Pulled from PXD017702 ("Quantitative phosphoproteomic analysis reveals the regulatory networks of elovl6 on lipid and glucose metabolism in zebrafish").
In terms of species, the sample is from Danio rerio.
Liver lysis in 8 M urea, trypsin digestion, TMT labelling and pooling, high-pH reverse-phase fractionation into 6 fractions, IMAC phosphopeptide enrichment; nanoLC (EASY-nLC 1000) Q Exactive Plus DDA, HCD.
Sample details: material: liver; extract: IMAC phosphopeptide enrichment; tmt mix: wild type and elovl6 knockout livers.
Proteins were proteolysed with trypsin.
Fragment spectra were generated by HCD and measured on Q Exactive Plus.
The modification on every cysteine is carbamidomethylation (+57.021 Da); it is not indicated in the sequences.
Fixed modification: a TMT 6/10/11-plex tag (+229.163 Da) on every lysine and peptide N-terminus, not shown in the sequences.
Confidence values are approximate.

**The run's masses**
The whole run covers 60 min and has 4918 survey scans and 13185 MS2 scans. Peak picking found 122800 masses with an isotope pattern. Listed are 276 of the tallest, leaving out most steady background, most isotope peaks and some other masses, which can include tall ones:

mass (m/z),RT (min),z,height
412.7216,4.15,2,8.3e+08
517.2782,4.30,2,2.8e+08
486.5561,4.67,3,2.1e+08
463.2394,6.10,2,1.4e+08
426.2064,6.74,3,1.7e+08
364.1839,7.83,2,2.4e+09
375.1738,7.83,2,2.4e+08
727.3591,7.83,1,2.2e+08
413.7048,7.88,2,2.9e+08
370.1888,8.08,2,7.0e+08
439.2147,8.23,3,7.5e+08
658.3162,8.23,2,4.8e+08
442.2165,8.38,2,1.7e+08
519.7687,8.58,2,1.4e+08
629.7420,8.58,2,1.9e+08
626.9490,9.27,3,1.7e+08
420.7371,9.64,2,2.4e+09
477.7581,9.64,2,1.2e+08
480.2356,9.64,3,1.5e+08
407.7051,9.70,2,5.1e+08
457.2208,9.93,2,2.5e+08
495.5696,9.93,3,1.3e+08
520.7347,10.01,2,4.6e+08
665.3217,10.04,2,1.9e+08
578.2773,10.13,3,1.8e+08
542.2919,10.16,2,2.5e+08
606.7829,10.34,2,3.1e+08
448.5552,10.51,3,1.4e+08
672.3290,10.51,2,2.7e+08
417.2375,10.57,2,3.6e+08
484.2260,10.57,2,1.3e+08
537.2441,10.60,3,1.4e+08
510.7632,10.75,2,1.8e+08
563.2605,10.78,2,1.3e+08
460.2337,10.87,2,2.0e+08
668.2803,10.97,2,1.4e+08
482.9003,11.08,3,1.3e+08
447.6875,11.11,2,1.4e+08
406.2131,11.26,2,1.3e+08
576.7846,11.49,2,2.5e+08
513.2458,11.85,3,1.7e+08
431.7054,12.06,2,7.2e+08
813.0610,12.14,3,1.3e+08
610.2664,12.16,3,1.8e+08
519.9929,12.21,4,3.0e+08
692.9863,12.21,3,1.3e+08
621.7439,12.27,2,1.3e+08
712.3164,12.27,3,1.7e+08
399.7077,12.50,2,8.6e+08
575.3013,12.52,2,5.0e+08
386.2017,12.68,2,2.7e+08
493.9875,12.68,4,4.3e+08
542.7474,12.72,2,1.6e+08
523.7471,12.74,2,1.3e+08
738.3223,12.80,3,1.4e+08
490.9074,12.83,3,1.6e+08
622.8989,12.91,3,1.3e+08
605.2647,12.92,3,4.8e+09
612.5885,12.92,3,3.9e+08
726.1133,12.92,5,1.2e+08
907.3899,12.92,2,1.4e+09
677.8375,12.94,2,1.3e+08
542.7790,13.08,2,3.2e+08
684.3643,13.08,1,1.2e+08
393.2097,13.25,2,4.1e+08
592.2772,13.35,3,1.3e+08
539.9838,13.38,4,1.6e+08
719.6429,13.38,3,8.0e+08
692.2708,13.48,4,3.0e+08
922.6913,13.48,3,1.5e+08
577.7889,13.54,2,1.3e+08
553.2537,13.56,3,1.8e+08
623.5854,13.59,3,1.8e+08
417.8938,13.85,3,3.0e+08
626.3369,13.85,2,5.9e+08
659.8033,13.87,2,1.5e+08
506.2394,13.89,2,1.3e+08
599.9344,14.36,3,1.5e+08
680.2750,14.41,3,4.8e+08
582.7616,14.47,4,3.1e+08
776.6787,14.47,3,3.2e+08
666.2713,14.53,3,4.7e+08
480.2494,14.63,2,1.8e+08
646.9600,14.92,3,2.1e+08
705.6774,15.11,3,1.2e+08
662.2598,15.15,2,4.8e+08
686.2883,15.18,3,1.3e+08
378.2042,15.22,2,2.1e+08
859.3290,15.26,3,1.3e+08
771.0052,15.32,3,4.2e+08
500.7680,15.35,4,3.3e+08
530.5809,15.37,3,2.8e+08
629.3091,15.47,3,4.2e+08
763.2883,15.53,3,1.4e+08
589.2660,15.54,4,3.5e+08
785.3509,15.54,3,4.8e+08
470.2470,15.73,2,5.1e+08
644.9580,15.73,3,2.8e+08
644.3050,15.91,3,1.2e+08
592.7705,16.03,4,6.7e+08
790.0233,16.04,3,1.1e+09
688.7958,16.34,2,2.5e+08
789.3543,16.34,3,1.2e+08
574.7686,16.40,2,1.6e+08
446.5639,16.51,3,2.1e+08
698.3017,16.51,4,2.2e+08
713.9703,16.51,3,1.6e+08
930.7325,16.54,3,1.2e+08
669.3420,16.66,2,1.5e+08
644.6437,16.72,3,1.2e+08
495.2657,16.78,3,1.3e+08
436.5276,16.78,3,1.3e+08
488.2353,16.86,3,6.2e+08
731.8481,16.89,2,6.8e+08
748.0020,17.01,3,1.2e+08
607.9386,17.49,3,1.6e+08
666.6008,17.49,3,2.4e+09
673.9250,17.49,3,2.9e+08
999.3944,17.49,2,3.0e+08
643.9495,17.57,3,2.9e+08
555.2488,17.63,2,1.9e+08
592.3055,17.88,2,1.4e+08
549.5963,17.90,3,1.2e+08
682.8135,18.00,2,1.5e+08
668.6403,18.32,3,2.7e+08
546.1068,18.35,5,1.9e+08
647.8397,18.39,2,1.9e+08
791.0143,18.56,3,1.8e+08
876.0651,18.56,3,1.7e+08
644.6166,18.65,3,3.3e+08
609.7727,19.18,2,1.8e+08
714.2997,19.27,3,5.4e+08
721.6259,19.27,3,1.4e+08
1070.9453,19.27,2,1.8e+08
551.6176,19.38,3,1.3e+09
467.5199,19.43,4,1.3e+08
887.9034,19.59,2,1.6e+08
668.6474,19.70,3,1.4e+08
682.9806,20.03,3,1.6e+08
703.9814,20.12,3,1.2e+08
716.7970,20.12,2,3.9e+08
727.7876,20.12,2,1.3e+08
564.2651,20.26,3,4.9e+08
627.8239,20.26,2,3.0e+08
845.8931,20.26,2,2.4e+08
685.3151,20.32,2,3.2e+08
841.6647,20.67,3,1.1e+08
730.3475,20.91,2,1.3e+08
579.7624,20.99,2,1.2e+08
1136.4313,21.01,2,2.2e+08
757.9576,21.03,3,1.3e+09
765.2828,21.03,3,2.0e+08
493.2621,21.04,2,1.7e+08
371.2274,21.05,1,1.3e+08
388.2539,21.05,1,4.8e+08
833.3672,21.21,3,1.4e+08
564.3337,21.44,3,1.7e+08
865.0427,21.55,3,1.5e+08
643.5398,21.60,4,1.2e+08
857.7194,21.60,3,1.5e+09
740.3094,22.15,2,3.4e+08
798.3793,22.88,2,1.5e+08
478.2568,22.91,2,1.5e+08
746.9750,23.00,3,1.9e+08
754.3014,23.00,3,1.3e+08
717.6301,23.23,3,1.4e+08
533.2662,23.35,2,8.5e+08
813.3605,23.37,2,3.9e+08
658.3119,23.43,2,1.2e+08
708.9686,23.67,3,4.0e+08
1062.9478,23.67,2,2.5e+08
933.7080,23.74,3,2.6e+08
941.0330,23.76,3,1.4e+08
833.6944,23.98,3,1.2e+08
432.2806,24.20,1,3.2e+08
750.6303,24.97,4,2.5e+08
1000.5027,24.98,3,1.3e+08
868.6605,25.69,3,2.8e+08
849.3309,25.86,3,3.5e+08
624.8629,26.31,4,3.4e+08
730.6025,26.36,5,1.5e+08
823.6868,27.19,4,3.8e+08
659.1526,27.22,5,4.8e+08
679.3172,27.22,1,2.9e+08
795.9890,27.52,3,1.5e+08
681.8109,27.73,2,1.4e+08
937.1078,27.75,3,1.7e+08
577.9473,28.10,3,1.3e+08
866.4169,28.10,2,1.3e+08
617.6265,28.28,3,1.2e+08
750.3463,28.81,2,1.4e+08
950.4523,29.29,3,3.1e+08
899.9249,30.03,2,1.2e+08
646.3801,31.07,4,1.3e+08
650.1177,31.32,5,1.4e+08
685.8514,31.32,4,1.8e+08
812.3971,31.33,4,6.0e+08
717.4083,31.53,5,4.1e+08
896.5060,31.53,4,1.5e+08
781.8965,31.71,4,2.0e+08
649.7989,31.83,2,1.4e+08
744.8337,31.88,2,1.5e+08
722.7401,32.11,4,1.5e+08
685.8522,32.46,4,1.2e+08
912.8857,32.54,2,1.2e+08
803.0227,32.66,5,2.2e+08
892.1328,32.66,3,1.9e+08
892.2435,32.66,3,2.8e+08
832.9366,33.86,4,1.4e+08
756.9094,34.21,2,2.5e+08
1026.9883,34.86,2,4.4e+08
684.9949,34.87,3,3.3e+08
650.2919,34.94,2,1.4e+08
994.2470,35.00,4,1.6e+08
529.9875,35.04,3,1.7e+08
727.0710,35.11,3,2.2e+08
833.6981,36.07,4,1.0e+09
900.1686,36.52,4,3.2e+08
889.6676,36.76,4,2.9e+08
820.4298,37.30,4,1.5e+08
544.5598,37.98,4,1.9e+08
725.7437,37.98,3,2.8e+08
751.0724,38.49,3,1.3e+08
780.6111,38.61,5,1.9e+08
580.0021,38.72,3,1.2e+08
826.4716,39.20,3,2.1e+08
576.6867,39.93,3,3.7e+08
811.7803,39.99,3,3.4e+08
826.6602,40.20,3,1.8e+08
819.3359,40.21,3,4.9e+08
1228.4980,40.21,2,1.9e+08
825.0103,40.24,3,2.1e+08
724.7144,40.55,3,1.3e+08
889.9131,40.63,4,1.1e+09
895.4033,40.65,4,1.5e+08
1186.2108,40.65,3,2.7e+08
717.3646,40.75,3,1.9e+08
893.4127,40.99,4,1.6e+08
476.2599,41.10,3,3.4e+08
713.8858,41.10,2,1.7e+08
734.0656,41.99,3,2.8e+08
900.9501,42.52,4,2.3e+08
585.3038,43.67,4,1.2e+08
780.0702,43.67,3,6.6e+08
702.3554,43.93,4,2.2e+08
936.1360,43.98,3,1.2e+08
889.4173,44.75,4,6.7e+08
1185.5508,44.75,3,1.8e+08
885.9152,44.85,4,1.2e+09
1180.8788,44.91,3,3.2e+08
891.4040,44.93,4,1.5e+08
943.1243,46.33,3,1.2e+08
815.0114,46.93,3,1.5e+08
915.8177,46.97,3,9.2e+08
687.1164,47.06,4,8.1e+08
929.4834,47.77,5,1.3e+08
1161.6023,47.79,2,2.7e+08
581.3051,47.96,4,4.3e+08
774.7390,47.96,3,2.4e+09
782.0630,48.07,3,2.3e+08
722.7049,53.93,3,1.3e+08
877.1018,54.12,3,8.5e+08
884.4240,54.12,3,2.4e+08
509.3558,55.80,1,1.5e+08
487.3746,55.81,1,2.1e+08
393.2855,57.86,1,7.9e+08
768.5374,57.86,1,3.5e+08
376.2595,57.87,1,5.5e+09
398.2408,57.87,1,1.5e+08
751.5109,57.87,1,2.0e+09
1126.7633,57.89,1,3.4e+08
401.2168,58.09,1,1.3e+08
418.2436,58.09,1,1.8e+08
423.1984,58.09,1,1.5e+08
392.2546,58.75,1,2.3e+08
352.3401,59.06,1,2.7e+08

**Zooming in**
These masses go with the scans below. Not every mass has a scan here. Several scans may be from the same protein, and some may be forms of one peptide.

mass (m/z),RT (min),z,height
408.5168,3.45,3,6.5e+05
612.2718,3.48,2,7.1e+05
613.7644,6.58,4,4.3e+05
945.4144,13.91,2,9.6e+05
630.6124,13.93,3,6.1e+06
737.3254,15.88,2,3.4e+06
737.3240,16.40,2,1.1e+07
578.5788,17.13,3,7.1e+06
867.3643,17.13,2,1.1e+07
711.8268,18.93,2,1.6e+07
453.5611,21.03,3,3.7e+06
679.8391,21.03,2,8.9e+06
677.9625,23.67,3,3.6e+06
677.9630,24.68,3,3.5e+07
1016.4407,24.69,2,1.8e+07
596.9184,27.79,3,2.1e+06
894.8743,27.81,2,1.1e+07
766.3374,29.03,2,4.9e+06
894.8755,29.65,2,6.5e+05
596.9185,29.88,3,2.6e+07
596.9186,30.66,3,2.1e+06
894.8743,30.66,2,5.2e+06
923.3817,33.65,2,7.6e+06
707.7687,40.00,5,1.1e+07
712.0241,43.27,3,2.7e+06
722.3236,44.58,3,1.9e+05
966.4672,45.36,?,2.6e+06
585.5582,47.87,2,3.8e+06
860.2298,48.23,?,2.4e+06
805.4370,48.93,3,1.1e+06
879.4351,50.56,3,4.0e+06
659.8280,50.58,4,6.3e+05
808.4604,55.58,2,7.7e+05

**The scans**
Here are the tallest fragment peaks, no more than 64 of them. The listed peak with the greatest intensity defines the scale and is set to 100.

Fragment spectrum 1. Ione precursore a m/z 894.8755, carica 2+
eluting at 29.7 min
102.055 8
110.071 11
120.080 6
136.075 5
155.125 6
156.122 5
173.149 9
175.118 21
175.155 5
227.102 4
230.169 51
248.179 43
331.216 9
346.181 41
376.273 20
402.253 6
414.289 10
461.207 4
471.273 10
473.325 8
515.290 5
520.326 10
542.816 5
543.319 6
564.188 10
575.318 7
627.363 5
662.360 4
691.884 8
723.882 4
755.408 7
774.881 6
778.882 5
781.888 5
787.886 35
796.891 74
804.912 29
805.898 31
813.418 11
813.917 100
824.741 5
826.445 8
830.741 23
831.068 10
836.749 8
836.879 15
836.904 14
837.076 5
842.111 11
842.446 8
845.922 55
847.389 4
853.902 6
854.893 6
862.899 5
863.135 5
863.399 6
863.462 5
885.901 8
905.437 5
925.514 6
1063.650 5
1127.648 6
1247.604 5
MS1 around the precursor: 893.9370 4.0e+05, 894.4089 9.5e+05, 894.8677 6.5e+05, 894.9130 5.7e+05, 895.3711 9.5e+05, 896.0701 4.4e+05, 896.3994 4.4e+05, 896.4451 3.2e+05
Peak assignments:
* 175.118 = y1+
* 346.181 = y3+
* 461.207 = y4+
* 331.216 = b1+
* 402.253 = b2+
* 471.273 = b3-H3PO4+
* 120.080 = Imm-F
* 230.169 = whole tag
Candidate peptides:
1. TAS[Phospho]GS[Phospho]SITSFDGNR | 40%
2. TAS[Phospho]GSS[Phospho]ITSFDGNR | 25%
3. TAS[Phospho]GSSITS[Phospho]FDGNR | 10%
4. TAS[Phospho]GSSIT[Phospho]SFDGNR | 5%
5. other | 20%
The site of the modification is ambiguous.

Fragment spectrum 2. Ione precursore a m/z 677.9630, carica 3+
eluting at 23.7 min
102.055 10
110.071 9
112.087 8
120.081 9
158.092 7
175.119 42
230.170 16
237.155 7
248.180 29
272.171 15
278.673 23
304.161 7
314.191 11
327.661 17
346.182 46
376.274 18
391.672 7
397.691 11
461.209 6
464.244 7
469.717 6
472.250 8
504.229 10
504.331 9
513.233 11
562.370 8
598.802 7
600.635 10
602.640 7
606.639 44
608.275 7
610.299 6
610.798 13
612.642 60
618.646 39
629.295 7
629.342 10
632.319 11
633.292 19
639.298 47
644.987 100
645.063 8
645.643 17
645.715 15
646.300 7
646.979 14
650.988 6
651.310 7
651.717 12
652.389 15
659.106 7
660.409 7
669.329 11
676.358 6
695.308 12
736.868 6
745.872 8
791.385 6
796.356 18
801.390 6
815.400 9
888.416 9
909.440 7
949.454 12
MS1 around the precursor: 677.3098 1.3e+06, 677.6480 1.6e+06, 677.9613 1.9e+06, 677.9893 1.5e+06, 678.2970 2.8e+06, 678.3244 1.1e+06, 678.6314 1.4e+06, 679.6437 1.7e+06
Peak assignments:
* 175.119 = y1+
* 346.182 = y3+
* 461.209 = y4+
* 608.275 = y5+
* 695.308 = y6+
* 796.356 = y7+
* 909.440 = y8+
* 237.155 = b2++
* 327.661 = b3++
* 158.092 = y1-NH3+
* 278.673 = b3-H3PO4++
* 314.191 = b4-H3PO4++
* 397.691 = b5-H3PO4++
* 469.717 = b7-H3PO4++
* 513.233 = b8-H3PO4++
* 112.087 = Imm-R-NH3
* 120.081 = Imm-F
* 230.170 = whole tag
Candidate peptides:
1. SRT[Phospho]AS[Phospho]GSSITSFDGNR | 75%
2. S[Phospho]RTAS[Phospho]GSSITSFDGNR | 15%
3. SRT[Phospho]ASGS[Phospho]SITSFDGNR | 5%
The site of the modification is ambiguous.

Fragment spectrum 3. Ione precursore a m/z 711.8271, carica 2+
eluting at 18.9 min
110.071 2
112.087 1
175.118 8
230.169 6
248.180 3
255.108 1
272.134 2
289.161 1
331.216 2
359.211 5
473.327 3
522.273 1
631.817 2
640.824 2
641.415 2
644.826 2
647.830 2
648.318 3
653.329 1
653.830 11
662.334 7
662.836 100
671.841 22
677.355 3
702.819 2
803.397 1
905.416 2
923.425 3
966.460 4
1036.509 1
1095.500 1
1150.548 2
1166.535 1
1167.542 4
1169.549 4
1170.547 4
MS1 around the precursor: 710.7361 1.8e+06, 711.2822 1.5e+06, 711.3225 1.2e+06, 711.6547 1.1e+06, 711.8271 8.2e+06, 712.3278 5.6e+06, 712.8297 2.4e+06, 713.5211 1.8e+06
Peak assignments:
* 175.118 = y1+
* 289.161 = y2+
* 677.355 = y6+
* 359.211 = b1+
* 522.273 = b2+
* 272.134 = y2-NH3+
* 803.397 = y8-H3PO4+
* 966.460 = y9-H3PO4+
* 648.318 = b4-H3PO4+
* 923.425 = b7-H3PO4+
* 1036.509 = b8-H3PO4+
* 1150.548 = b9-H3PO4+
* 331.216 = a1+
* 662.836 = precursor-H3PO4++
* 702.819 = precursor-H2O++
* 112.087 = Imm-R-NH3
* 230.169 = whole tag
Candidate peptides:
1. EYGS[Phospho]TSSINR | 95%

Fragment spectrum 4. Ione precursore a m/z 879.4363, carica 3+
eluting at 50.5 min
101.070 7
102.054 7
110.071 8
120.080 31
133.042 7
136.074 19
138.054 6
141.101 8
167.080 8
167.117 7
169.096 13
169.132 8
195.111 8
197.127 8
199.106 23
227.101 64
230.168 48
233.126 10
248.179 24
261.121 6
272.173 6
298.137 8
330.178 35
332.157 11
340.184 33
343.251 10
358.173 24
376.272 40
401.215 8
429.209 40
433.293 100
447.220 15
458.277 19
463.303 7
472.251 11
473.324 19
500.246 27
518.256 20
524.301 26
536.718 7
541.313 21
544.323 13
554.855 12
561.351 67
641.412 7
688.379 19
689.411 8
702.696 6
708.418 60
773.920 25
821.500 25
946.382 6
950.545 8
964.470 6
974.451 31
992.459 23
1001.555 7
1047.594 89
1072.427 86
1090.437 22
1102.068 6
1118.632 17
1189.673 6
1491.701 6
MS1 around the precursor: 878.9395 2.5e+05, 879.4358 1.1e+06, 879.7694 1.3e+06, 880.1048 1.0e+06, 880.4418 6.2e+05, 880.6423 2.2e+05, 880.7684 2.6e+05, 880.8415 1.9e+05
Peak assignments:
* 376.272 = y1+
* 433.293 = y2+
* 561.351 = y3+
* 708.418 = y4+
* 821.500 = y5+
* 950.545 = y6+
* 1047.594 = y7+
* 524.301 = y7++
* 1118.632 = y8+
* 1189.673 = y9+
* 773.920 = y12++
* 343.251 = b1+
* 458.277 = b2+
* 946.382 = b5+
* 1090.437 = b7+
* 544.323 = y3-NH3+
* 541.313 = b3-H3PO4+
* 688.379 = b4-H3PO4+
* 992.459 = b7-H3PO4+
* 1072.427 = b7-H2O+
* 1491.701 = b12-H3PO4+
* 141.101 = internal AP-CO
* 167.117 = internal PP-CO
* 169.096 = internal AP
* 195.111 = internal PP
* 199.106 = internal PE-CO
* 227.101 = internal PE
* 233.126 = internal PY-CO
* 261.121 = internal PY
* 298.137 = internal APE
* 332.157 = internal PYA
* 340.184 = internal PEL
* 358.173 = internal PPY
* 429.209 = internal PPYA
* 500.246 = internal PPYAA
* 518.256 = internal ELFQ
* 101.070 = Imm-Q
* 102.054 = Imm-E
* 120.080 = Imm-F
* 133.042 = Imm-C(cam)
* 136.074 = Imm-Y
* 230.168 = whole tag
Candidate peptides:
1. LDT[Phospho]FCGSPPYAAPELFQGK | 99%

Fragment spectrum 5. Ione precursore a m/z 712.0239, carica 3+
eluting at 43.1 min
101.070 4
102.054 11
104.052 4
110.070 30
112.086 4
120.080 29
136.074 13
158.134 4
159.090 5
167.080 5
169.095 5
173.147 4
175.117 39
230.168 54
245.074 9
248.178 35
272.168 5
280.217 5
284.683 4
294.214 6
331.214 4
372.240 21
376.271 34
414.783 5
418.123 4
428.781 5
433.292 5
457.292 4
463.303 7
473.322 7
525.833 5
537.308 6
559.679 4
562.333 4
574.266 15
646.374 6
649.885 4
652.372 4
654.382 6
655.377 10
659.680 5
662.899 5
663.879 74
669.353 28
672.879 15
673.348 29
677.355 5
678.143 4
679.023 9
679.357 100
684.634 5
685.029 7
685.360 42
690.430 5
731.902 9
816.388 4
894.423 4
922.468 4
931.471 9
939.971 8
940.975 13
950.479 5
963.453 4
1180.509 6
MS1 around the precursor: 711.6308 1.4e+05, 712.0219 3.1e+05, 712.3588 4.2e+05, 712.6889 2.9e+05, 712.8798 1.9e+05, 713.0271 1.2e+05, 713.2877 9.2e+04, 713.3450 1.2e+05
Peak assignments:
* 175.117 = y1+
* 574.266 = y4+
* 816.388 = y6+
* 963.453 = y7+
* 1180.509 = y9+
* 294.214 = b1++
* 372.240 = b3-H3PO4++
* 428.781 = b4-H3PO4++
* 457.292 = b5-H3PO4++
* 537.308 = b6-H3PO4++
* 731.902 = b9-H3PO4++
* 931.471 = b12-H3PO4++
* 679.357 = precursor-H3PO4+++
* 102.054 = Imm-E
* 110.070 = Imm-H
* 112.086 = Imm-R-NH3
* 120.080 = Imm-F
* 230.168 = whole tag
Candidate peptides:
1. KSS[Phospho]LGCFLEHFDR | 60%
2. KS[Phospho]SLGCFLEHFDR | 35%
The site of the modification is ambiguous.

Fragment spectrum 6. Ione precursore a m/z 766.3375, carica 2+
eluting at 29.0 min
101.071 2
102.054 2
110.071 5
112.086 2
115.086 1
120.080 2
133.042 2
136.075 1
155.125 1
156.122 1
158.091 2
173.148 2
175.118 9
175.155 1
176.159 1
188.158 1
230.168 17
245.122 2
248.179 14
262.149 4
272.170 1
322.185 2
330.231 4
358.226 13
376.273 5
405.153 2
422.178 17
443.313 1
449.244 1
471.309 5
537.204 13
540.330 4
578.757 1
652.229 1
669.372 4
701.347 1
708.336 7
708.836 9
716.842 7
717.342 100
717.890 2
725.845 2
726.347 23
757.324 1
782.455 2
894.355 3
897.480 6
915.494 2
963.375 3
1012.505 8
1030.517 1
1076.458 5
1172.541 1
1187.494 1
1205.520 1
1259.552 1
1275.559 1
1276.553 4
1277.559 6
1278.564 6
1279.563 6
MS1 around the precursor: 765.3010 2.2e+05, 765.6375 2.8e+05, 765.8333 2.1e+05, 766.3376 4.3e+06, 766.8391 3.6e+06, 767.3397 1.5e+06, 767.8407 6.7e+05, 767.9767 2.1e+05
Peak assignments:
* 175.118 = y1+
* 262.149 = y2+
* 422.178 = y3+
* 537.204 = y4+
* 652.229 = y5+
* 894.355 = y7+
* 358.226 = b1+
* 471.309 = b2+
* 158.091 = y1-NH3+
* 245.122 = y2-NH3+
* 405.153 = y3-NH3+
* 963.375 = y8-H3PO4+
* 1076.458 = y9-H3PO4+
* 540.330 = b3-H3PO4+
* 669.372 = b4-H3PO4+
* 782.455 = b5-H3PO4+
* 897.480 = b6-H3PO4+
* 1012.505 = b7-H3PO4+
* 1172.541 = b8-H3PO4+
* 330.231 = a1+
* 443.313 = a2+
* 717.342 = precursor-H3PO4++
* 757.324 = precursor-H2O++
* 101.071 = Imm-Q
* 102.054 = Imm-E
* 112.086 = Imm-R-NH3
* 133.042 = Imm-C(cam)
* 230.168 = whole tag
Candidate peptides:
1. QLS[Phospho]ELDDCSR | 99%

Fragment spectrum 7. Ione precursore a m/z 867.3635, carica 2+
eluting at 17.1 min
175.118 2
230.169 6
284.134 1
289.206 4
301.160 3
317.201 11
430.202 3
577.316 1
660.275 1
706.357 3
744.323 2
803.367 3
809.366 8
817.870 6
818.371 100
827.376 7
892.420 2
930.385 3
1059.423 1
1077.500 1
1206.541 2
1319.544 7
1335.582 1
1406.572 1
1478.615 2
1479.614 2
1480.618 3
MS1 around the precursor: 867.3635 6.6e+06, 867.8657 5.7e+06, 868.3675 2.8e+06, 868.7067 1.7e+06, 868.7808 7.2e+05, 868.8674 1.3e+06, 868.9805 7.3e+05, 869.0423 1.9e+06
Peak assignments:
* 175.118 = y1+
* 317.201 = b1+
* 577.316 = b3+
* 706.357 = b4+
* 892.420 = b6+
* 1077.500 = b8+
* 1206.541 = b9+
* 1335.582 = b10+
* 301.160 = y3-H3PO4+
* 430.202 = y4-H3PO4+
* 744.323 = y7-H3PO4+
* 930.385 = y9-H3PO4+
* 1059.423 = y10-H3PO4+
* 1319.544 = y12-H3PO4+
* 660.275 = y12-H3PO4++
* 289.206 = a1+
* 818.371 = precursor-H3PO4++
* 230.169 = whole tag
Candidate peptides:
1. SPYEGEGQEEGS[Phospho]R | 99%

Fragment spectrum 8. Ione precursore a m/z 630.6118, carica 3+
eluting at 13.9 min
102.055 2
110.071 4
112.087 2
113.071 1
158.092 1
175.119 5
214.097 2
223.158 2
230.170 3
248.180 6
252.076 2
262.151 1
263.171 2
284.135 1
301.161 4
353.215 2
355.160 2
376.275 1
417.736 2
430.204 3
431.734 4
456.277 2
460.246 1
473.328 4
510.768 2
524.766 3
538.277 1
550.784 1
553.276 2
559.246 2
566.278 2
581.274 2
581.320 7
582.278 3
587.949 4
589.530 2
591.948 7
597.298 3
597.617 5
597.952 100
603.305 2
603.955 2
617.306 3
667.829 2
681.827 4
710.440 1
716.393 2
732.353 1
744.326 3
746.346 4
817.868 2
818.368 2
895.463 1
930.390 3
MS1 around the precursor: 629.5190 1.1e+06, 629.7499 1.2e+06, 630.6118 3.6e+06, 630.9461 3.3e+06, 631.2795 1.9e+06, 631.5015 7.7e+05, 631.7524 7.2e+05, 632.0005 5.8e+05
Peak assignments:
* 175.119 = y1+
* 431.734 = b5++
* 460.246 = b6++
* 524.766 = b7++
* 553.276 = b8++
* 617.306 = b9++
* 681.827 = b10++
* 746.346 = b11++
* 158.092 = y1-NH3+
* 301.161 = y3-H3PO4+
* 430.204 = y4-H3PO4+
* 559.246 = y5-H3PO4+
* 744.326 = y7-H3PO4+
* 930.390 = y9-H3PO4+
* 456.277 = b2-NH3+
* 716.393 = b4-NH3+
* 597.952 = precursor-H3PO4+++
* 102.055 = Imm-E
* 112.087 = Imm-R-NH3
* 230.170 = whole tag
Candidate peptides:
1. RSPYEGEGQEEGS[Phospho]R | 99%

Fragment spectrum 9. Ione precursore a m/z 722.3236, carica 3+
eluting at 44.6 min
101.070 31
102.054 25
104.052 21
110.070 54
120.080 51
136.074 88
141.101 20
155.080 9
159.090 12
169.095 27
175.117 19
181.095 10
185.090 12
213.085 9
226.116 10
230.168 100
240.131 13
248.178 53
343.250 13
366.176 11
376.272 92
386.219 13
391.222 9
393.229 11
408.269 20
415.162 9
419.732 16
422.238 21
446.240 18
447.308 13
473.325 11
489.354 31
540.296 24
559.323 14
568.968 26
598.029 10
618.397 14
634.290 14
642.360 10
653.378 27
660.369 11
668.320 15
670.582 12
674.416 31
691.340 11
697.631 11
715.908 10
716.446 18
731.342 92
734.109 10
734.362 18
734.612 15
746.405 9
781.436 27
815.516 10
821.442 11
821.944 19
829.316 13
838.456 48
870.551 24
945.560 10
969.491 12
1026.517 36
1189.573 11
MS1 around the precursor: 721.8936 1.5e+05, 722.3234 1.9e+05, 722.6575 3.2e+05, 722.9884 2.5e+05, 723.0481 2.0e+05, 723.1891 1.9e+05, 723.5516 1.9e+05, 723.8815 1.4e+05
Peak assignments:
* 175.117 = y1+
* 829.316 = y7+
* 415.162 = y7++
* 393.229 = b1+
* 540.296 = b2+
* 653.378 = b3+
* 781.436 = b4+
* 838.456 = b5+
* 969.491 = b6+
* 1026.517 = b7+
* 1189.573 = b8+
* 634.290 = y6-H3PO4+
* 731.342 = y7-H3PO4+
* 366.176 = y7-H3PO4++
* 101.070 = Imm-Q
* 104.052 = Imm-M
* 120.080 = Imm-F
* 136.074 = Imm-Y
* 230.168 = whole tag
Candidate peptides:
1. YFIQGMGYM[Oxidation]PSAS[Phospho]MTR | 60%
2. YFIQGMGYM[Oxidation]PSASMT[Phospho]R | 20%
3. YFIQGMGYM[Oxidation]PS[Phospho]ASMTR | 15%
The site of the modification is ambiguous.

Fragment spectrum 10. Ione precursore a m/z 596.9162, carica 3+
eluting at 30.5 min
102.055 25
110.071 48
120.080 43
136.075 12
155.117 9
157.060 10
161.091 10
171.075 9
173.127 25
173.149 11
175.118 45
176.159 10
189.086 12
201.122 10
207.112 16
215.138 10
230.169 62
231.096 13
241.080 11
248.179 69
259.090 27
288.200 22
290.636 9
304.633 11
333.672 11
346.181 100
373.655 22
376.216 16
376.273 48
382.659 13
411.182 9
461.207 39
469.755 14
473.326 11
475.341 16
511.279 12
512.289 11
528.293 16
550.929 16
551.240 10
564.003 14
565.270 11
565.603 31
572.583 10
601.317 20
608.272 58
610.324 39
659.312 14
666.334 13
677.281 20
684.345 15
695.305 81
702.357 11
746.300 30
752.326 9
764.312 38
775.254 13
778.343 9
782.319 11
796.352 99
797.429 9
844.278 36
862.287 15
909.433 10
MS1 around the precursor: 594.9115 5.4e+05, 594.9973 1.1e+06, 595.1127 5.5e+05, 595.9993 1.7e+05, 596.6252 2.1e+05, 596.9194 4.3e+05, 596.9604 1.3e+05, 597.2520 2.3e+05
Peak assignments:
* 175.118 = y1+
* 346.181 = y3+
* 461.207 = y4+
* 608.272 = y5+
* 695.305 = y6+
* 796.352 = y7+
* 909.433 = y8+
* 411.182 = b1+
* 778.343 = y7-H2O+
* 551.240 = b3-H3PO4+
* 775.254 = b5-H2O+
* 782.319 = b6-H3PO4+
* 862.287 = b6-H2O+
* 120.080 = Imm-F
* 230.169 = whole tag
Candidate peptides:
1. T[Phospho]AS[Phospho]GSSITSFDGNR | 80%
2. T[Phospho]ASGS[Phospho]SITSFDGNR | 10%
The site of the modification is ambiguous.

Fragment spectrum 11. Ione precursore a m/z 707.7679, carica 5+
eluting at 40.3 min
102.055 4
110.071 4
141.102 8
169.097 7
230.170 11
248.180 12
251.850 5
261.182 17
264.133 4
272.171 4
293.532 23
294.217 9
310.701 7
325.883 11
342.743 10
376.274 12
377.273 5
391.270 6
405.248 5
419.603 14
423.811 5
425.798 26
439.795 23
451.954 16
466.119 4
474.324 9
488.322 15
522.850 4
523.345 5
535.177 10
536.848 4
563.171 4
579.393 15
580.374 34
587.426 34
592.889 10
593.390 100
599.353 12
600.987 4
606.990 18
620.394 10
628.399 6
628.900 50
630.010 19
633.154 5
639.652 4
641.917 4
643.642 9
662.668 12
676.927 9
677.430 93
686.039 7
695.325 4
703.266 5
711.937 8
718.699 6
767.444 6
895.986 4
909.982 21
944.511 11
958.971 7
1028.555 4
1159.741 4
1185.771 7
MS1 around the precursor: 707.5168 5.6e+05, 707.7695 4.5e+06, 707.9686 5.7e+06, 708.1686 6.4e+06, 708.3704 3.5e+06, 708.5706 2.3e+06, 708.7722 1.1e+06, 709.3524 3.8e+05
Peak assignments:
* 376.274 = y1+
* 423.811 = y3++
* 1159.741 = y6+
* 580.374 = y6++
* 628.900 = y7++
* 419.603 = y7+++
* 451.954 = y8+++
* 587.426 = b1+
* 294.217 = b1++
* 342.743 = b2++
* 391.270 = b3++
* 439.795 = b4++
* 488.322 = b5++
* 536.848 = b6++
* 1185.771 = b7+
* 593.390 = b7++
* 641.917 = b8++
* 677.430 = b9++
* 711.937 = y9-H3PO4++
* 141.102 = internal PA-CO
* 169.097 = internal PA
* 405.248 = internal PPPI
* 599.353 = internal PPPPPI
* 102.055 = Imm-E
* 230.170 = whole tag
Candidate peptides:
1. KPPPPPIPAPS[Phospho]DS[Phospho]DS[Phospho]PPPSELKK | 90%

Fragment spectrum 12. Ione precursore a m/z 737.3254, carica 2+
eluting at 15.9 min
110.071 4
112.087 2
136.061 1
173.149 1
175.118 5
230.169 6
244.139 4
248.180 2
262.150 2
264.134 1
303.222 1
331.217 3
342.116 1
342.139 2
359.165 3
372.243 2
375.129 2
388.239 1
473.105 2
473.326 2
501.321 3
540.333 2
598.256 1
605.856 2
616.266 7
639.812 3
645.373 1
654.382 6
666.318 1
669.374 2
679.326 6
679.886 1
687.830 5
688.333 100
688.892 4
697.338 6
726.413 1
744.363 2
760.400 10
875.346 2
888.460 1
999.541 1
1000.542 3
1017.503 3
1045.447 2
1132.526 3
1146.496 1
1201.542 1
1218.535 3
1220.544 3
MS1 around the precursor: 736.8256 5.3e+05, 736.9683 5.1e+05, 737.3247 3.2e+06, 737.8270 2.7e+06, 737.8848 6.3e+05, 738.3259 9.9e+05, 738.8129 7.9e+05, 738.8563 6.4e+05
Peak assignments:
* 175.118 = y1+
* 342.116 = y2+
* 331.217 = b1+
* 388.239 = b2+
* 501.321 = b3+
* 645.373 = b5+
* 760.400 = b6+
* 888.460 = b7+
* 1017.503 = b8+
* 1132.526 = b9+
* 244.139 = y2-H3PO4+
* 359.165 = y3-H3PO4+
* 616.266 = y5-H3PO4+
* 875.346 = y8-H3PO4+
* 1045.447 = y10-H3PO4+
* 540.333 = b4-H2O+
* 1201.542 = b10-H3PO4+
* 303.222 = a1+
* 473.326 = a3+
* 688.333 = precursor-H3PO4++
* 112.087 = Imm-R-NH3
* 230.169 = whole tag
Candidate peptides:
1. TGIGSDQEDS[Phospho]R | 99%

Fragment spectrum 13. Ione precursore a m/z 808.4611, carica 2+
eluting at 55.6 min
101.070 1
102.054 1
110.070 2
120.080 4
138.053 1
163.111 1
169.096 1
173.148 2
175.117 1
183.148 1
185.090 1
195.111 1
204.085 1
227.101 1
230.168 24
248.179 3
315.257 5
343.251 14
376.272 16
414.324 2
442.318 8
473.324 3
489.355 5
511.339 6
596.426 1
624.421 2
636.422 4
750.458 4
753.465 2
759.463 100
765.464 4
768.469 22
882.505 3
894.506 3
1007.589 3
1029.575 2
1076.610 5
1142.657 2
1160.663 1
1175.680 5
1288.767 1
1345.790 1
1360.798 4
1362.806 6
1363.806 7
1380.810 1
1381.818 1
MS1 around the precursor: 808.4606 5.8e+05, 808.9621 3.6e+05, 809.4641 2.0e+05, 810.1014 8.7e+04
Peak assignments:
* 376.272 = y1+
* 489.355 = y2+
* 636.422 = y3+
* 765.464 = y4+
* 894.506 = y5+
* 1007.589 = y6+
* 343.251 = b1+
* 442.318 = b2+
* 1076.610 = y7-H3PO4+
* 1175.680 = y8-H3PO4+
* 511.339 = b3-H3PO4+
* 624.421 = b4-H3PO4+
* 753.465 = b5-H3PO4+
* 882.505 = b6-H3PO4+
* 1029.575 = b7-H3PO4+
* 1142.657 = b8-H3PO4+
* 315.257 = a1+
* 414.324 = a2+
* 759.463 = precursor-H3PO4++
* 102.054 = Imm-E
* 120.080 = Imm-F
* 230.168 = whole tag
Candidate peptides:
1. LVS[Phospho]LEEFLK | 99%

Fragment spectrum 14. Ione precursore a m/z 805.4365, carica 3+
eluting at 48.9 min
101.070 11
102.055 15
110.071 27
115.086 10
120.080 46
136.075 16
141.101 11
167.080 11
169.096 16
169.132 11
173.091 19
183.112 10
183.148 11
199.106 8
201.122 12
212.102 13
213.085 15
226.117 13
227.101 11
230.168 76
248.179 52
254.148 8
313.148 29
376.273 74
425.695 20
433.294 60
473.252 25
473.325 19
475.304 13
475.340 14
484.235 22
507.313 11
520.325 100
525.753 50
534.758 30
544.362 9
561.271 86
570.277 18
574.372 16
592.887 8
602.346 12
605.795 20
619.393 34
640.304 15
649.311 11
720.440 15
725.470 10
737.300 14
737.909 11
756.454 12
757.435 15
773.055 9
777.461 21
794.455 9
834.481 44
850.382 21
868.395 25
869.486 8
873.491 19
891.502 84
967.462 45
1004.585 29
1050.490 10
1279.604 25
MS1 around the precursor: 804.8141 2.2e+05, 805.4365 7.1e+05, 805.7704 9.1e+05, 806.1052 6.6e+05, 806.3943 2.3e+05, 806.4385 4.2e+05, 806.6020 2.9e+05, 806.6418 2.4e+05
Peak assignments:
* 376.273 = y1+
* 433.294 = y2+
* 520.325 = y3+
* 619.393 = y4+
* 720.440 = y5+
* 777.461 = y6+
* 834.481 = y7+
* 891.502 = y8+
* 1004.585 = y9+
* 868.395 = b6+
* 967.462 = b7+
* 873.491 = y8-H2O+
* 473.252 = b3-H3PO4+
* 737.300 = b5-H2O+
* 850.382 = b6-H2O+
* 869.486 = b7-H3PO4+
* 1050.490 = b8-H2O+
* 1279.604 = b11-H2O+
* 173.091 = internal TA
* 183.112 = internal SL-H2O
* 201.122 = internal SL
* 230.168 = whole tag
Candidate peptides:
1. SSS[Phospho]PSLVTAASLIGGGTVSGK | 75%
2. SS[Phospho]SPSLVTAASLIGGGTVSGK | 20%
The site of the modification is ambiguous.

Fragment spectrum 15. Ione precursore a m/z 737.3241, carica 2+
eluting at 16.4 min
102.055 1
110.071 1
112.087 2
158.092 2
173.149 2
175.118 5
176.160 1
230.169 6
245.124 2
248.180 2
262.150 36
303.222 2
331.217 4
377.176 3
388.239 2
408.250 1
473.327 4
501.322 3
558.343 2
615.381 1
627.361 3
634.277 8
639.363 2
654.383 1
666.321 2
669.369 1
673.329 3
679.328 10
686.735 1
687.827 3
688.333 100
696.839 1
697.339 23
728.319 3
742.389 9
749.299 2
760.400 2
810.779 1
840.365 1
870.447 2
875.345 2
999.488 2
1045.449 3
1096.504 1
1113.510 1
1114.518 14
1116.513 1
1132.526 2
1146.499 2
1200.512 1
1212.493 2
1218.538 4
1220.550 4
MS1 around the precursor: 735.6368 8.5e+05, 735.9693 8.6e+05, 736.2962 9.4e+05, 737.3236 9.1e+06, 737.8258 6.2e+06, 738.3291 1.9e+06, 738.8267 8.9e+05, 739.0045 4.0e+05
The same precursor as scan 12. A modification may sit on another residue here, which would move the fragments between the two sites. The peaks in common include that scan's b1+, b2+, b3+ and y1+.
Peak assignments:
* 175.118 = y1+
* 262.150 = y2+
* 377.176 = y3+
* 634.277 = y5+
* 749.299 = y6+
* 331.217 = b1+
* 388.239 = b2+
* 501.322 = b3+
* 558.343 = b4+
* 840.365 = b6+
* 1212.493 = b9+
* 158.092 = y1-NH3+
* 245.124 = y2-NH3+
* 875.345 = y8-H3PO4+
* 1045.449 = y10-H3PO4+
* 627.361 = b5-H3PO4+
* 742.389 = b6-H3PO4+
* 870.447 = b7-H3PO4+
* 999.488 = b8-H3PO4+
* 1114.518 = b9-H3PO4+
* 303.222 = a1+
* 473.327 = a3+
* 688.333 = precursor-H3PO4++
* 728.319 = precursor-H2O++
* 102.055 = Imm-E
* 112.087 = Imm-R-NH3
* 230.169 = whole tag
Candidate peptides:
1. TGIGS[Phospho]DQEDSR | 99%

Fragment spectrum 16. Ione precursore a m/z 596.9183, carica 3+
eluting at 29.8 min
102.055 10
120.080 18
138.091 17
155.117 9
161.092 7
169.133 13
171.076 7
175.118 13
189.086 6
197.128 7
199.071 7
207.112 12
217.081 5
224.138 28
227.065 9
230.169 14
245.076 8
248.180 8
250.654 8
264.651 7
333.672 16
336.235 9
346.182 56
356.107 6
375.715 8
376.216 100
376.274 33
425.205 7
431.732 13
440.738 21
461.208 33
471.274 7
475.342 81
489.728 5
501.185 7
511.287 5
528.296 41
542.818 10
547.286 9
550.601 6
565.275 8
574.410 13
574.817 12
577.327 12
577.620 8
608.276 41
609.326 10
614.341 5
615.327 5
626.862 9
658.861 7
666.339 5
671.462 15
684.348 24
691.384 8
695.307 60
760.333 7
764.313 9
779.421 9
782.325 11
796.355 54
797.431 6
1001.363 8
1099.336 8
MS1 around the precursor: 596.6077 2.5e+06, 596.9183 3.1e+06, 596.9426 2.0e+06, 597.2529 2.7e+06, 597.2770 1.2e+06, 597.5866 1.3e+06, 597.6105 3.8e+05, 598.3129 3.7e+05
Peak assignments:
* 175.118 = y1+
* 346.182 = y3+
* 461.208 = y4+
* 608.276 = y5+
* 695.307 = y6+
* 796.355 = y7+
* 489.728 = y9-H3PO4++
* 471.274 = b3-H3PO4+
* 528.296 = b4-H3PO4+
* 615.327 = b5-H3PO4+
* 782.325 = b6-H3PO4+
* 120.080 = Imm-F
* 230.169 = whole tag
Candidate peptides:
1. TAS[Phospho]GSS[Phospho]ITSFDGNR | 70%
2. T[Phospho]ASGSS[Phospho]ITSFDGNR | 20%
The site of the modification is ambiguous.

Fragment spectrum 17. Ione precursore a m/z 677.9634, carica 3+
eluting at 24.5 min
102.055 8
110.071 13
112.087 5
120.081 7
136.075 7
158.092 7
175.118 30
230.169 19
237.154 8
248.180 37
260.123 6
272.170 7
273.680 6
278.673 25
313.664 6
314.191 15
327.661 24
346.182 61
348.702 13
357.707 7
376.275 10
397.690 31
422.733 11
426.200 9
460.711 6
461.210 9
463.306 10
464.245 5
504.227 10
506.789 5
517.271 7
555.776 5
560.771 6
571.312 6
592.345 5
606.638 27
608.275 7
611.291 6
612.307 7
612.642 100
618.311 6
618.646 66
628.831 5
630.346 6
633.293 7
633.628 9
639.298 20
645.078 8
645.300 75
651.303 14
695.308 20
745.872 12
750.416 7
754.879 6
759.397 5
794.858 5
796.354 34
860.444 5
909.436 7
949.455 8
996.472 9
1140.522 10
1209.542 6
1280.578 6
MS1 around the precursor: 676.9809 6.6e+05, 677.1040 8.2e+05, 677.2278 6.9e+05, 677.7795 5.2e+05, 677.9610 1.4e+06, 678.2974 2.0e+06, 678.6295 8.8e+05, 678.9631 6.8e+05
Peak assignments:
* 175.118 = y1+
* 346.182 = y3+
* 461.210 = y4+
* 608.275 = y5+
* 695.308 = y6+
* 796.354 = y7+
* 909.436 = y8+
* 996.472 = y9+
* 1140.522 = y11+
* 237.154 = b2++
* 327.661 = b3++
* 158.092 = y1-NH3+
* 1209.542 = y12-H3PO4+
* 1280.578 = y13-H3PO4+
* 278.673 = b3-H3PO4++
* 314.191 = b4-H3PO4++
* 397.690 = b5-H3PO4++
* 426.200 = b6-H3PO4++
* 794.858 = b13-H3PO4++
* 645.300 = precursor-H3PO4+++
* 112.087 = Imm-R-NH3
* 120.081 = Imm-F
* 230.169 = whole tag
Candidate peptides:
1. SRT[Phospho]AS[Phospho]GSSITSFDGNR | 65%
2. S[Phospho]RTAS[Phospho]GSSITSFDGNR | 30%
The site of the modification is ambiguous.

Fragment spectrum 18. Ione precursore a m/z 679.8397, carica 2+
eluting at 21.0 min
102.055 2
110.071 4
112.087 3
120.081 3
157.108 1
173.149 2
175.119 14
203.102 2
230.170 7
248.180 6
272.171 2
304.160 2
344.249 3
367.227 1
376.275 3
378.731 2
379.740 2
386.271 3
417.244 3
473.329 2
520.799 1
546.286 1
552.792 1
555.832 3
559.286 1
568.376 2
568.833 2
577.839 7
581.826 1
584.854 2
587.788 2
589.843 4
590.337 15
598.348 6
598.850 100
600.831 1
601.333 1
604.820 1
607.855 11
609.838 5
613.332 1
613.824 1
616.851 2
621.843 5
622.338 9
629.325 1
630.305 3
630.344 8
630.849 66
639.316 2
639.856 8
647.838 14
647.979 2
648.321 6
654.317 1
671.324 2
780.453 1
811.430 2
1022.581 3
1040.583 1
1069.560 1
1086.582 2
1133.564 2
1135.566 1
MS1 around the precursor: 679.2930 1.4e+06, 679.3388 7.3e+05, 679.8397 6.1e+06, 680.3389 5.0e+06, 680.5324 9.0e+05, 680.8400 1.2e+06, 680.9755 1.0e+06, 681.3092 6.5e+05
Peak assignments:
* 175.119 = y1+
* 304.160 = y2+
* 417.244 = y3+
* 546.286 = y4+
* 386.271 = b1+
* 157.108 = y1-H2O+
* 629.325 = y5-CH4SO+
* 568.376 = b3-H3PO4+
* 1086.582 = b7-H3PO4+
* 630.849 = precursor-H3PO4++
* 647.838 = precursor-CH4SO++
* 671.324 = precursor-NH3++
* 102.055 = Imm-E
* 112.087 = Imm-R-NH3
* 230.170 = whole tag
Candidate peptides:
1. RLS[Phospho]M[Oxidation]EIER | 99%

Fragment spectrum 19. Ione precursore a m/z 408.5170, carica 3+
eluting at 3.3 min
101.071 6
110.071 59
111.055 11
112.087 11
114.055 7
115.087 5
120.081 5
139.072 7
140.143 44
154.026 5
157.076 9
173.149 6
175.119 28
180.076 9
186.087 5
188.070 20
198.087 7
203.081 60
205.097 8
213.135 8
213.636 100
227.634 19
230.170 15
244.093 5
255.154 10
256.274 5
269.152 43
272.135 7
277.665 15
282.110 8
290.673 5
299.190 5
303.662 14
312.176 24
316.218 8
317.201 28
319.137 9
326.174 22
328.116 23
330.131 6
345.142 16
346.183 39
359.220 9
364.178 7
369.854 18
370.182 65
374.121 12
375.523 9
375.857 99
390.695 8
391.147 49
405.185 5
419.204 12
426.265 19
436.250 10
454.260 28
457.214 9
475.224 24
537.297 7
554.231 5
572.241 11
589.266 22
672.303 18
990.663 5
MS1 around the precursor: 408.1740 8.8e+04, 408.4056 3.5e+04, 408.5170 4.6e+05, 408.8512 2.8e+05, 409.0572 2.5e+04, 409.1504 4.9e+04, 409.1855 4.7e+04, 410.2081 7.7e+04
Peak assignments:
* 175.119 = y1+
* 346.183 = y3+
* 475.224 = y4+
* 589.266 = y5+
* 317.201 = b1+
* 454.260 = b2+
* 227.634 = b2++
* 272.135 = y2-NH3+
* 457.214 = y4-H2O+
* 572.241 = y5-NH3+
* 672.303 = y6-H3PO4+
* 405.185 = y7-H3PO4++
* 436.250 = b2-H2O+
* 537.297 = b3-H3PO4+
* 269.152 = b3-H3PO4++
* 326.174 = b4-H3PO4++
* 390.695 = b5-H3PO4++
* 419.204 = b6-H3PO4++
* 426.265 = a2+
* 375.857 = precursor-H3PO4+++
* 244.093 = internal NE
* 110.071 = Imm-H
* 112.087 = Imm-R-NH3
* 230.170 = whole tag
Candidate peptides:
1. SHT[Phospho]NEGNR | 99%

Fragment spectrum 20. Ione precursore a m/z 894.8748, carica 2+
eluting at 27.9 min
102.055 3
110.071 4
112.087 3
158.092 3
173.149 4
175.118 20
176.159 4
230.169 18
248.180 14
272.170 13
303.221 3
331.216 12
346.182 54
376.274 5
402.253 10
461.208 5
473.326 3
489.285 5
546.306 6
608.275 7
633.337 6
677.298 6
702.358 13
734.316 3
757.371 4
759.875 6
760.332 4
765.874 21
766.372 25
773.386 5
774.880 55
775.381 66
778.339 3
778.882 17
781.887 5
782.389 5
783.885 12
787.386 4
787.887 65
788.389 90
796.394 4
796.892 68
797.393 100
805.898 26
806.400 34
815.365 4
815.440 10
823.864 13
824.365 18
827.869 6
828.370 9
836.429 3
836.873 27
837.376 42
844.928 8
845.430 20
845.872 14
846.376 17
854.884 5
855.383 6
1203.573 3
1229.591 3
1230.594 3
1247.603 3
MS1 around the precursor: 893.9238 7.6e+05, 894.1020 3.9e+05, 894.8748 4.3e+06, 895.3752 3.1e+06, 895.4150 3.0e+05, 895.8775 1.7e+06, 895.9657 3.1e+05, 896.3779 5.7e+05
Peak assignments:
* 175.118 = y1+
* 346.182 = y3+
* 461.208 = y4+
* 608.275 = y5+
* 331.216 = b1+
* 402.253 = b2+
* 489.285 = b3+
* 546.306 = b4+
* 633.337 = b5+
* 158.092 = y1-NH3+
* 677.298 = y6-H3PO4+
* 778.339 = y7-H3PO4+
* 702.358 = b6-H3PO4+
* 815.440 = b7-H3PO4+
* 303.221 = a1+
* 112.087 = Imm-R-NH3
* 230.169 = whole tag
Candidate peptides:
1. TASGSS[Phospho]ITS[Phospho]FDGNR | 90%

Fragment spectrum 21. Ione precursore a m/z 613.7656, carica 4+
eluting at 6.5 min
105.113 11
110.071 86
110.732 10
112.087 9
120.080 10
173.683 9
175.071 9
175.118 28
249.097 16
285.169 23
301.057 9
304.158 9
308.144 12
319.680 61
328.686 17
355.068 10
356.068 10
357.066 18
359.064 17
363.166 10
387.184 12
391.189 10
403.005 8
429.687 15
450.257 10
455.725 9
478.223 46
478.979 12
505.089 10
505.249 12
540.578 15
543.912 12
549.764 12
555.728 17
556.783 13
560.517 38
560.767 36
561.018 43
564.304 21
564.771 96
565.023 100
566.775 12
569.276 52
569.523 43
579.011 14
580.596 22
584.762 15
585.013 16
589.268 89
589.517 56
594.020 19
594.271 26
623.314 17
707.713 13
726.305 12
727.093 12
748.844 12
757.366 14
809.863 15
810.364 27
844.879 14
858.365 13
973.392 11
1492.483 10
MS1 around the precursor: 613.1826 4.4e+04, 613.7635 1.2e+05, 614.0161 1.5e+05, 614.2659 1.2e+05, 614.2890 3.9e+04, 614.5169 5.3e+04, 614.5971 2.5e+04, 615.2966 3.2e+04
Peak assignments:
* 175.118 = y1+
* 304.158 = y2+
* 391.189 = y3+
* 478.223 = y4+
* 308.144 = y5++
* 858.365 = y7+
* 429.687 = y7++
* 973.392 = y8+
* 555.728 = y9++
* 809.863 = y14++
* 726.305 = y6-NH3+
* 363.166 = y6-H2O++
* 285.169 = b3-H3PO4++
* 748.844 = b11-H3PO4++
* 589.268 = precursor-H3PO4++++
* 110.071 = Imm-H
* 112.087 = Imm-R-NH3
* 589.517 = precursor-H3PO4++++ isotope
* 810.364 = y14++ isotope
Candidate peptides:
1. RNS[Phospho]S[Phospho]PSRPAHDDQHSSER | 45%
2. RNS[Phospho]SPS[Phospho]RPAHDDQHSSER | 45%
3. RNSS[Phospho]PS[Phospho]RPAHDDQHSSER | 10%
The site of the modification is ambiguous.

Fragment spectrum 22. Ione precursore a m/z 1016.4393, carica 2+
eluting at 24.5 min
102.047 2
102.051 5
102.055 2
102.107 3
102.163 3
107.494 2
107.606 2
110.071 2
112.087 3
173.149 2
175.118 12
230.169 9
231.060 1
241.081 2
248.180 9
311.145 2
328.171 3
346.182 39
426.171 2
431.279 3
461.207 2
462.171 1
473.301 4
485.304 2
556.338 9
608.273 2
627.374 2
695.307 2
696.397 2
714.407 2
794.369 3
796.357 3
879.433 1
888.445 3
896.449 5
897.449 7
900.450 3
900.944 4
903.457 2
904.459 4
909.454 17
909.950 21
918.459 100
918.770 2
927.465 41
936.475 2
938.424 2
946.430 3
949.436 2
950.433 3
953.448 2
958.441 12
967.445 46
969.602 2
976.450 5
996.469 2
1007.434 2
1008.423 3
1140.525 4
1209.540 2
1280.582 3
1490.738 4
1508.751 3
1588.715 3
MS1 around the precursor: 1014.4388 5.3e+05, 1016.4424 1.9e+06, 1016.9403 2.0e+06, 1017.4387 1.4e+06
Peak assignments:
* 175.118 = y1+
* 346.182 = y3+
* 461.207 = y4+
* 608.273 = y5+
* 695.307 = y6+
* 796.357 = y7+
* 996.469 = y9+
* 1140.525 = y11+
* 473.301 = b2+
* 328.171 = y3-H2O+
* 1209.540 = y12-H3PO4+
* 1280.582 = y13-H3PO4+
* 556.338 = b3-H3PO4+
* 627.374 = b4-H3PO4+
* 794.369 = b5-H3PO4+
* 938.424 = b7-H3PO4+
* 1588.715 = b13-H3PO4+
* 967.445 = precursor-H3PO4++
* 1007.434 = precursor-H2O++
* 112.087 = Imm-R-NH3
* 230.169 = whole tag
Candidate peptides:
1. SRT[Phospho]AS[Phospho]GSSITSFDGNR | 50%
2. S[Phospho]RTAS[Phospho]GSSITSFDGNR | 25%
3. SRT[Phospho]ASGS[Phospho]SITSFDGNR | 20%
4. S[Phospho]RTASGS[Phospho]SITSFDGNR | 5%
The site of the modification is ambiguous.

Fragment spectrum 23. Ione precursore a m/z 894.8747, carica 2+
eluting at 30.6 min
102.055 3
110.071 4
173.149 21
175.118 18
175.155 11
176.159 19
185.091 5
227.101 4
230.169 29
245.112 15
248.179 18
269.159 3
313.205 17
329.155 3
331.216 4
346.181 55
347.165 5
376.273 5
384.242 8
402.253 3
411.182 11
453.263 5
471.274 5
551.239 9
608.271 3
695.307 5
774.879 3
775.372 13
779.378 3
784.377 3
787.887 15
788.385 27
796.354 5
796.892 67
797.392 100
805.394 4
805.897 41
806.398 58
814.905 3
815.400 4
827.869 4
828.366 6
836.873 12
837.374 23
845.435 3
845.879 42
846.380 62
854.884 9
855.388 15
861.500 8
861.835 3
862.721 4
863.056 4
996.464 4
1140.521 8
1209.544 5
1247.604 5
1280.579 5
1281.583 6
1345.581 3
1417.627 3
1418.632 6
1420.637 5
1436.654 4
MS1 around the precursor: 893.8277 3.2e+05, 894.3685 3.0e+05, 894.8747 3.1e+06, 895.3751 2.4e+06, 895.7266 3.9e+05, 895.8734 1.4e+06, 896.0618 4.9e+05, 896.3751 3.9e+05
The same precursor as scan 20, but 3 min later. A modification may sit on another residue here, which would move the fragments between the two sites. Shared peaks include scan 20's y1+, y3+ and y5+.
Peak assignments:
* 175.118 = y1+
* 346.181 = y3+
* 608.271 = y5+
* 695.307 = y6+
* 796.354 = y7+
* 996.464 = y9+
* 1140.521 = y11+
* 411.182 = b1+
* 329.155 = y3-NH3+
* 1209.544 = y12-H3PO4+
* 1280.579 = y13-H3PO4+
* 384.242 = b2-H3PO4+
* 551.239 = b3-H3PO4+
* 1345.581 = b11-H3PO4+
* 845.879 = precursor-H3PO4++
* 230.169 = whole tag
* 846.380 = precursor-H3PO4++ isotope
* 1281.583 = y13-H3PO4+ isotope
Candidate peptides:
1. T[Phospho]AS[Phospho]GSSITSFDGNR | 75%
2. T[Phospho]ASGS[Phospho]SITSFDGNR | 15%
The site of the modification is ambiguous.

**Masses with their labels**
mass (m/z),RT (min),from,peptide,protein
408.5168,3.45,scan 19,SHT[Phospho]NEGNR,ndrg1a
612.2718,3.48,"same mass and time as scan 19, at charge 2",SHT[Phospho]NEGNR,ndrg1a
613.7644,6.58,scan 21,RNS[Phospho]S[Phospho]PSRPAHDDQHSSER (site uncertain),yeats2
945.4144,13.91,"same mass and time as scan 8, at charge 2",RSPYEGEGQEEGS[Phospho]R,mark2b
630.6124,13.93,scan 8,RSPYEGEGQEEGS[Phospho]R,mark2b
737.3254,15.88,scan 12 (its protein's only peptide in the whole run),TGIGSDQEDS[Phospho]R,nfic (rests on one peptide)
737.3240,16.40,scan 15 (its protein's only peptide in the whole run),TGIGS[Phospho]DQEDSR,nfic (rests on one peptide)
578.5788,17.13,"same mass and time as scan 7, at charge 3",SPYEGEGQEEGS[Phospho]R,mark2b
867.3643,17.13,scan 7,SPYEGEGQEEGS[Phospho]R,mark2b
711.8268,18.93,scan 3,EYGS[Phospho]TSSINR,sipa1l2
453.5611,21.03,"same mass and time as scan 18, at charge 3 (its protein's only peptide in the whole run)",RLS[Phospho]M[Oxidation]EIER,nf2b (rests on one peptide)
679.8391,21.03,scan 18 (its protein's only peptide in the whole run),RLS[Phospho]M[Oxidation]EIER,nf2b (rests on one peptide)
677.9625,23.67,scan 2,SRT[Phospho]AS[Phospho]GSSITSFDGNR (site uncertain),ndrg1a
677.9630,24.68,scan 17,SRT[Phospho]AS[Phospho]GSSITSFDGNR (site uncertain),ndrg1a
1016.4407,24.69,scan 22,SRT[Phospho]AS[Phospho]GSSITSFDGNR (site uncertain),ndrg1a
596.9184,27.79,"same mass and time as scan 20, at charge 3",TASGSS[Phospho]ITS[Phospho]FDGNR,ndrg1a
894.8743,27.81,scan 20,TASGSS[Phospho]ITS[Phospho]FDGNR,ndrg1a
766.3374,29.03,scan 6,QLS[Phospho]ELDDCSR,sipa1l2
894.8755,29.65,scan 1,TAS[Phospho]GS[Phospho]SITSFDGNR (only a guess),"ndrg1a, if the peptide is right"
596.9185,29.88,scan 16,TAS[Phospho]GSS[Phospho]ITSFDGNR (site uncertain),ndrg1a
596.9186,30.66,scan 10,T[Phospho]AS[Phospho]GSSITSFDGNR (site uncertain),ndrg1a
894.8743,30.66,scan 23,T[Phospho]AS[Phospho]GSSITSFDGNR (site uncertain),ndrg1a
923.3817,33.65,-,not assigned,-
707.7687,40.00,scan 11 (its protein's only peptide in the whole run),KPPPPPIPAPS[Phospho]DS[Phospho]DS[Phospho]PPPSELKK,hdgfl2 (rests on one peptide)
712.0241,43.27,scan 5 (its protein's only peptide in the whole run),KSS[Phospho]LGCFLEHFDR (site uncertain),dennd6a (rests on one peptide)
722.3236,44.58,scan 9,YFIQGMGYM[Oxidation]PSAS[Phospho]MTR (site uncertain),ndrg1a
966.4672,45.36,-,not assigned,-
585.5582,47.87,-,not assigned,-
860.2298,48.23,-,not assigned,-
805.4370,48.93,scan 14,SSS[Phospho]PSLVTAASLIGGGTVSGK (site uncertain),yeats2
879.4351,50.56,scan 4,LDT[Phospho]FCGSPPYAAPELFQGK,mark2b
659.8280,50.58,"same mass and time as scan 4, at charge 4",LDT[Phospho]FCGSPPYAAPELFQGK,mark2b
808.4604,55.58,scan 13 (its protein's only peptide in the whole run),LVS[Phospho]LEEFLK,nucb1 (rests on one peptide)

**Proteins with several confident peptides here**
- Scans 2, 9, 10, 16, 17, 19, 20, 22 and 23: 4 peptides of Protein NDRG1a isoform X1 (ndrg1a, A0AC58HZ95). These scans cover residues 306-321, 325-340 and 343-350 of its 392 residues. Scan 1 may belong here too.
- Scans 3 and 6: 2 peptides of Signal-induced proliferation-associated 1-like 2 (sipa1l2, A0A2R8QKB1). These scans cover residues 144-153 and 259-268 of its 1689 residues.
- Scans 4, 7 and 8: 3 peptides of MAP/microtubule affinity-regulating kinase 3 (mark2b, A0A8M3BAY8). These scans cover residues 202-220 and 633-646 of its 790 residues.
- Scans 14 and 21: 2 peptides of YEATS domain-containing protein 2 (yeats2, F1QAV3). These scans cover residues 368-385 and 973-993 of its 1421 residues.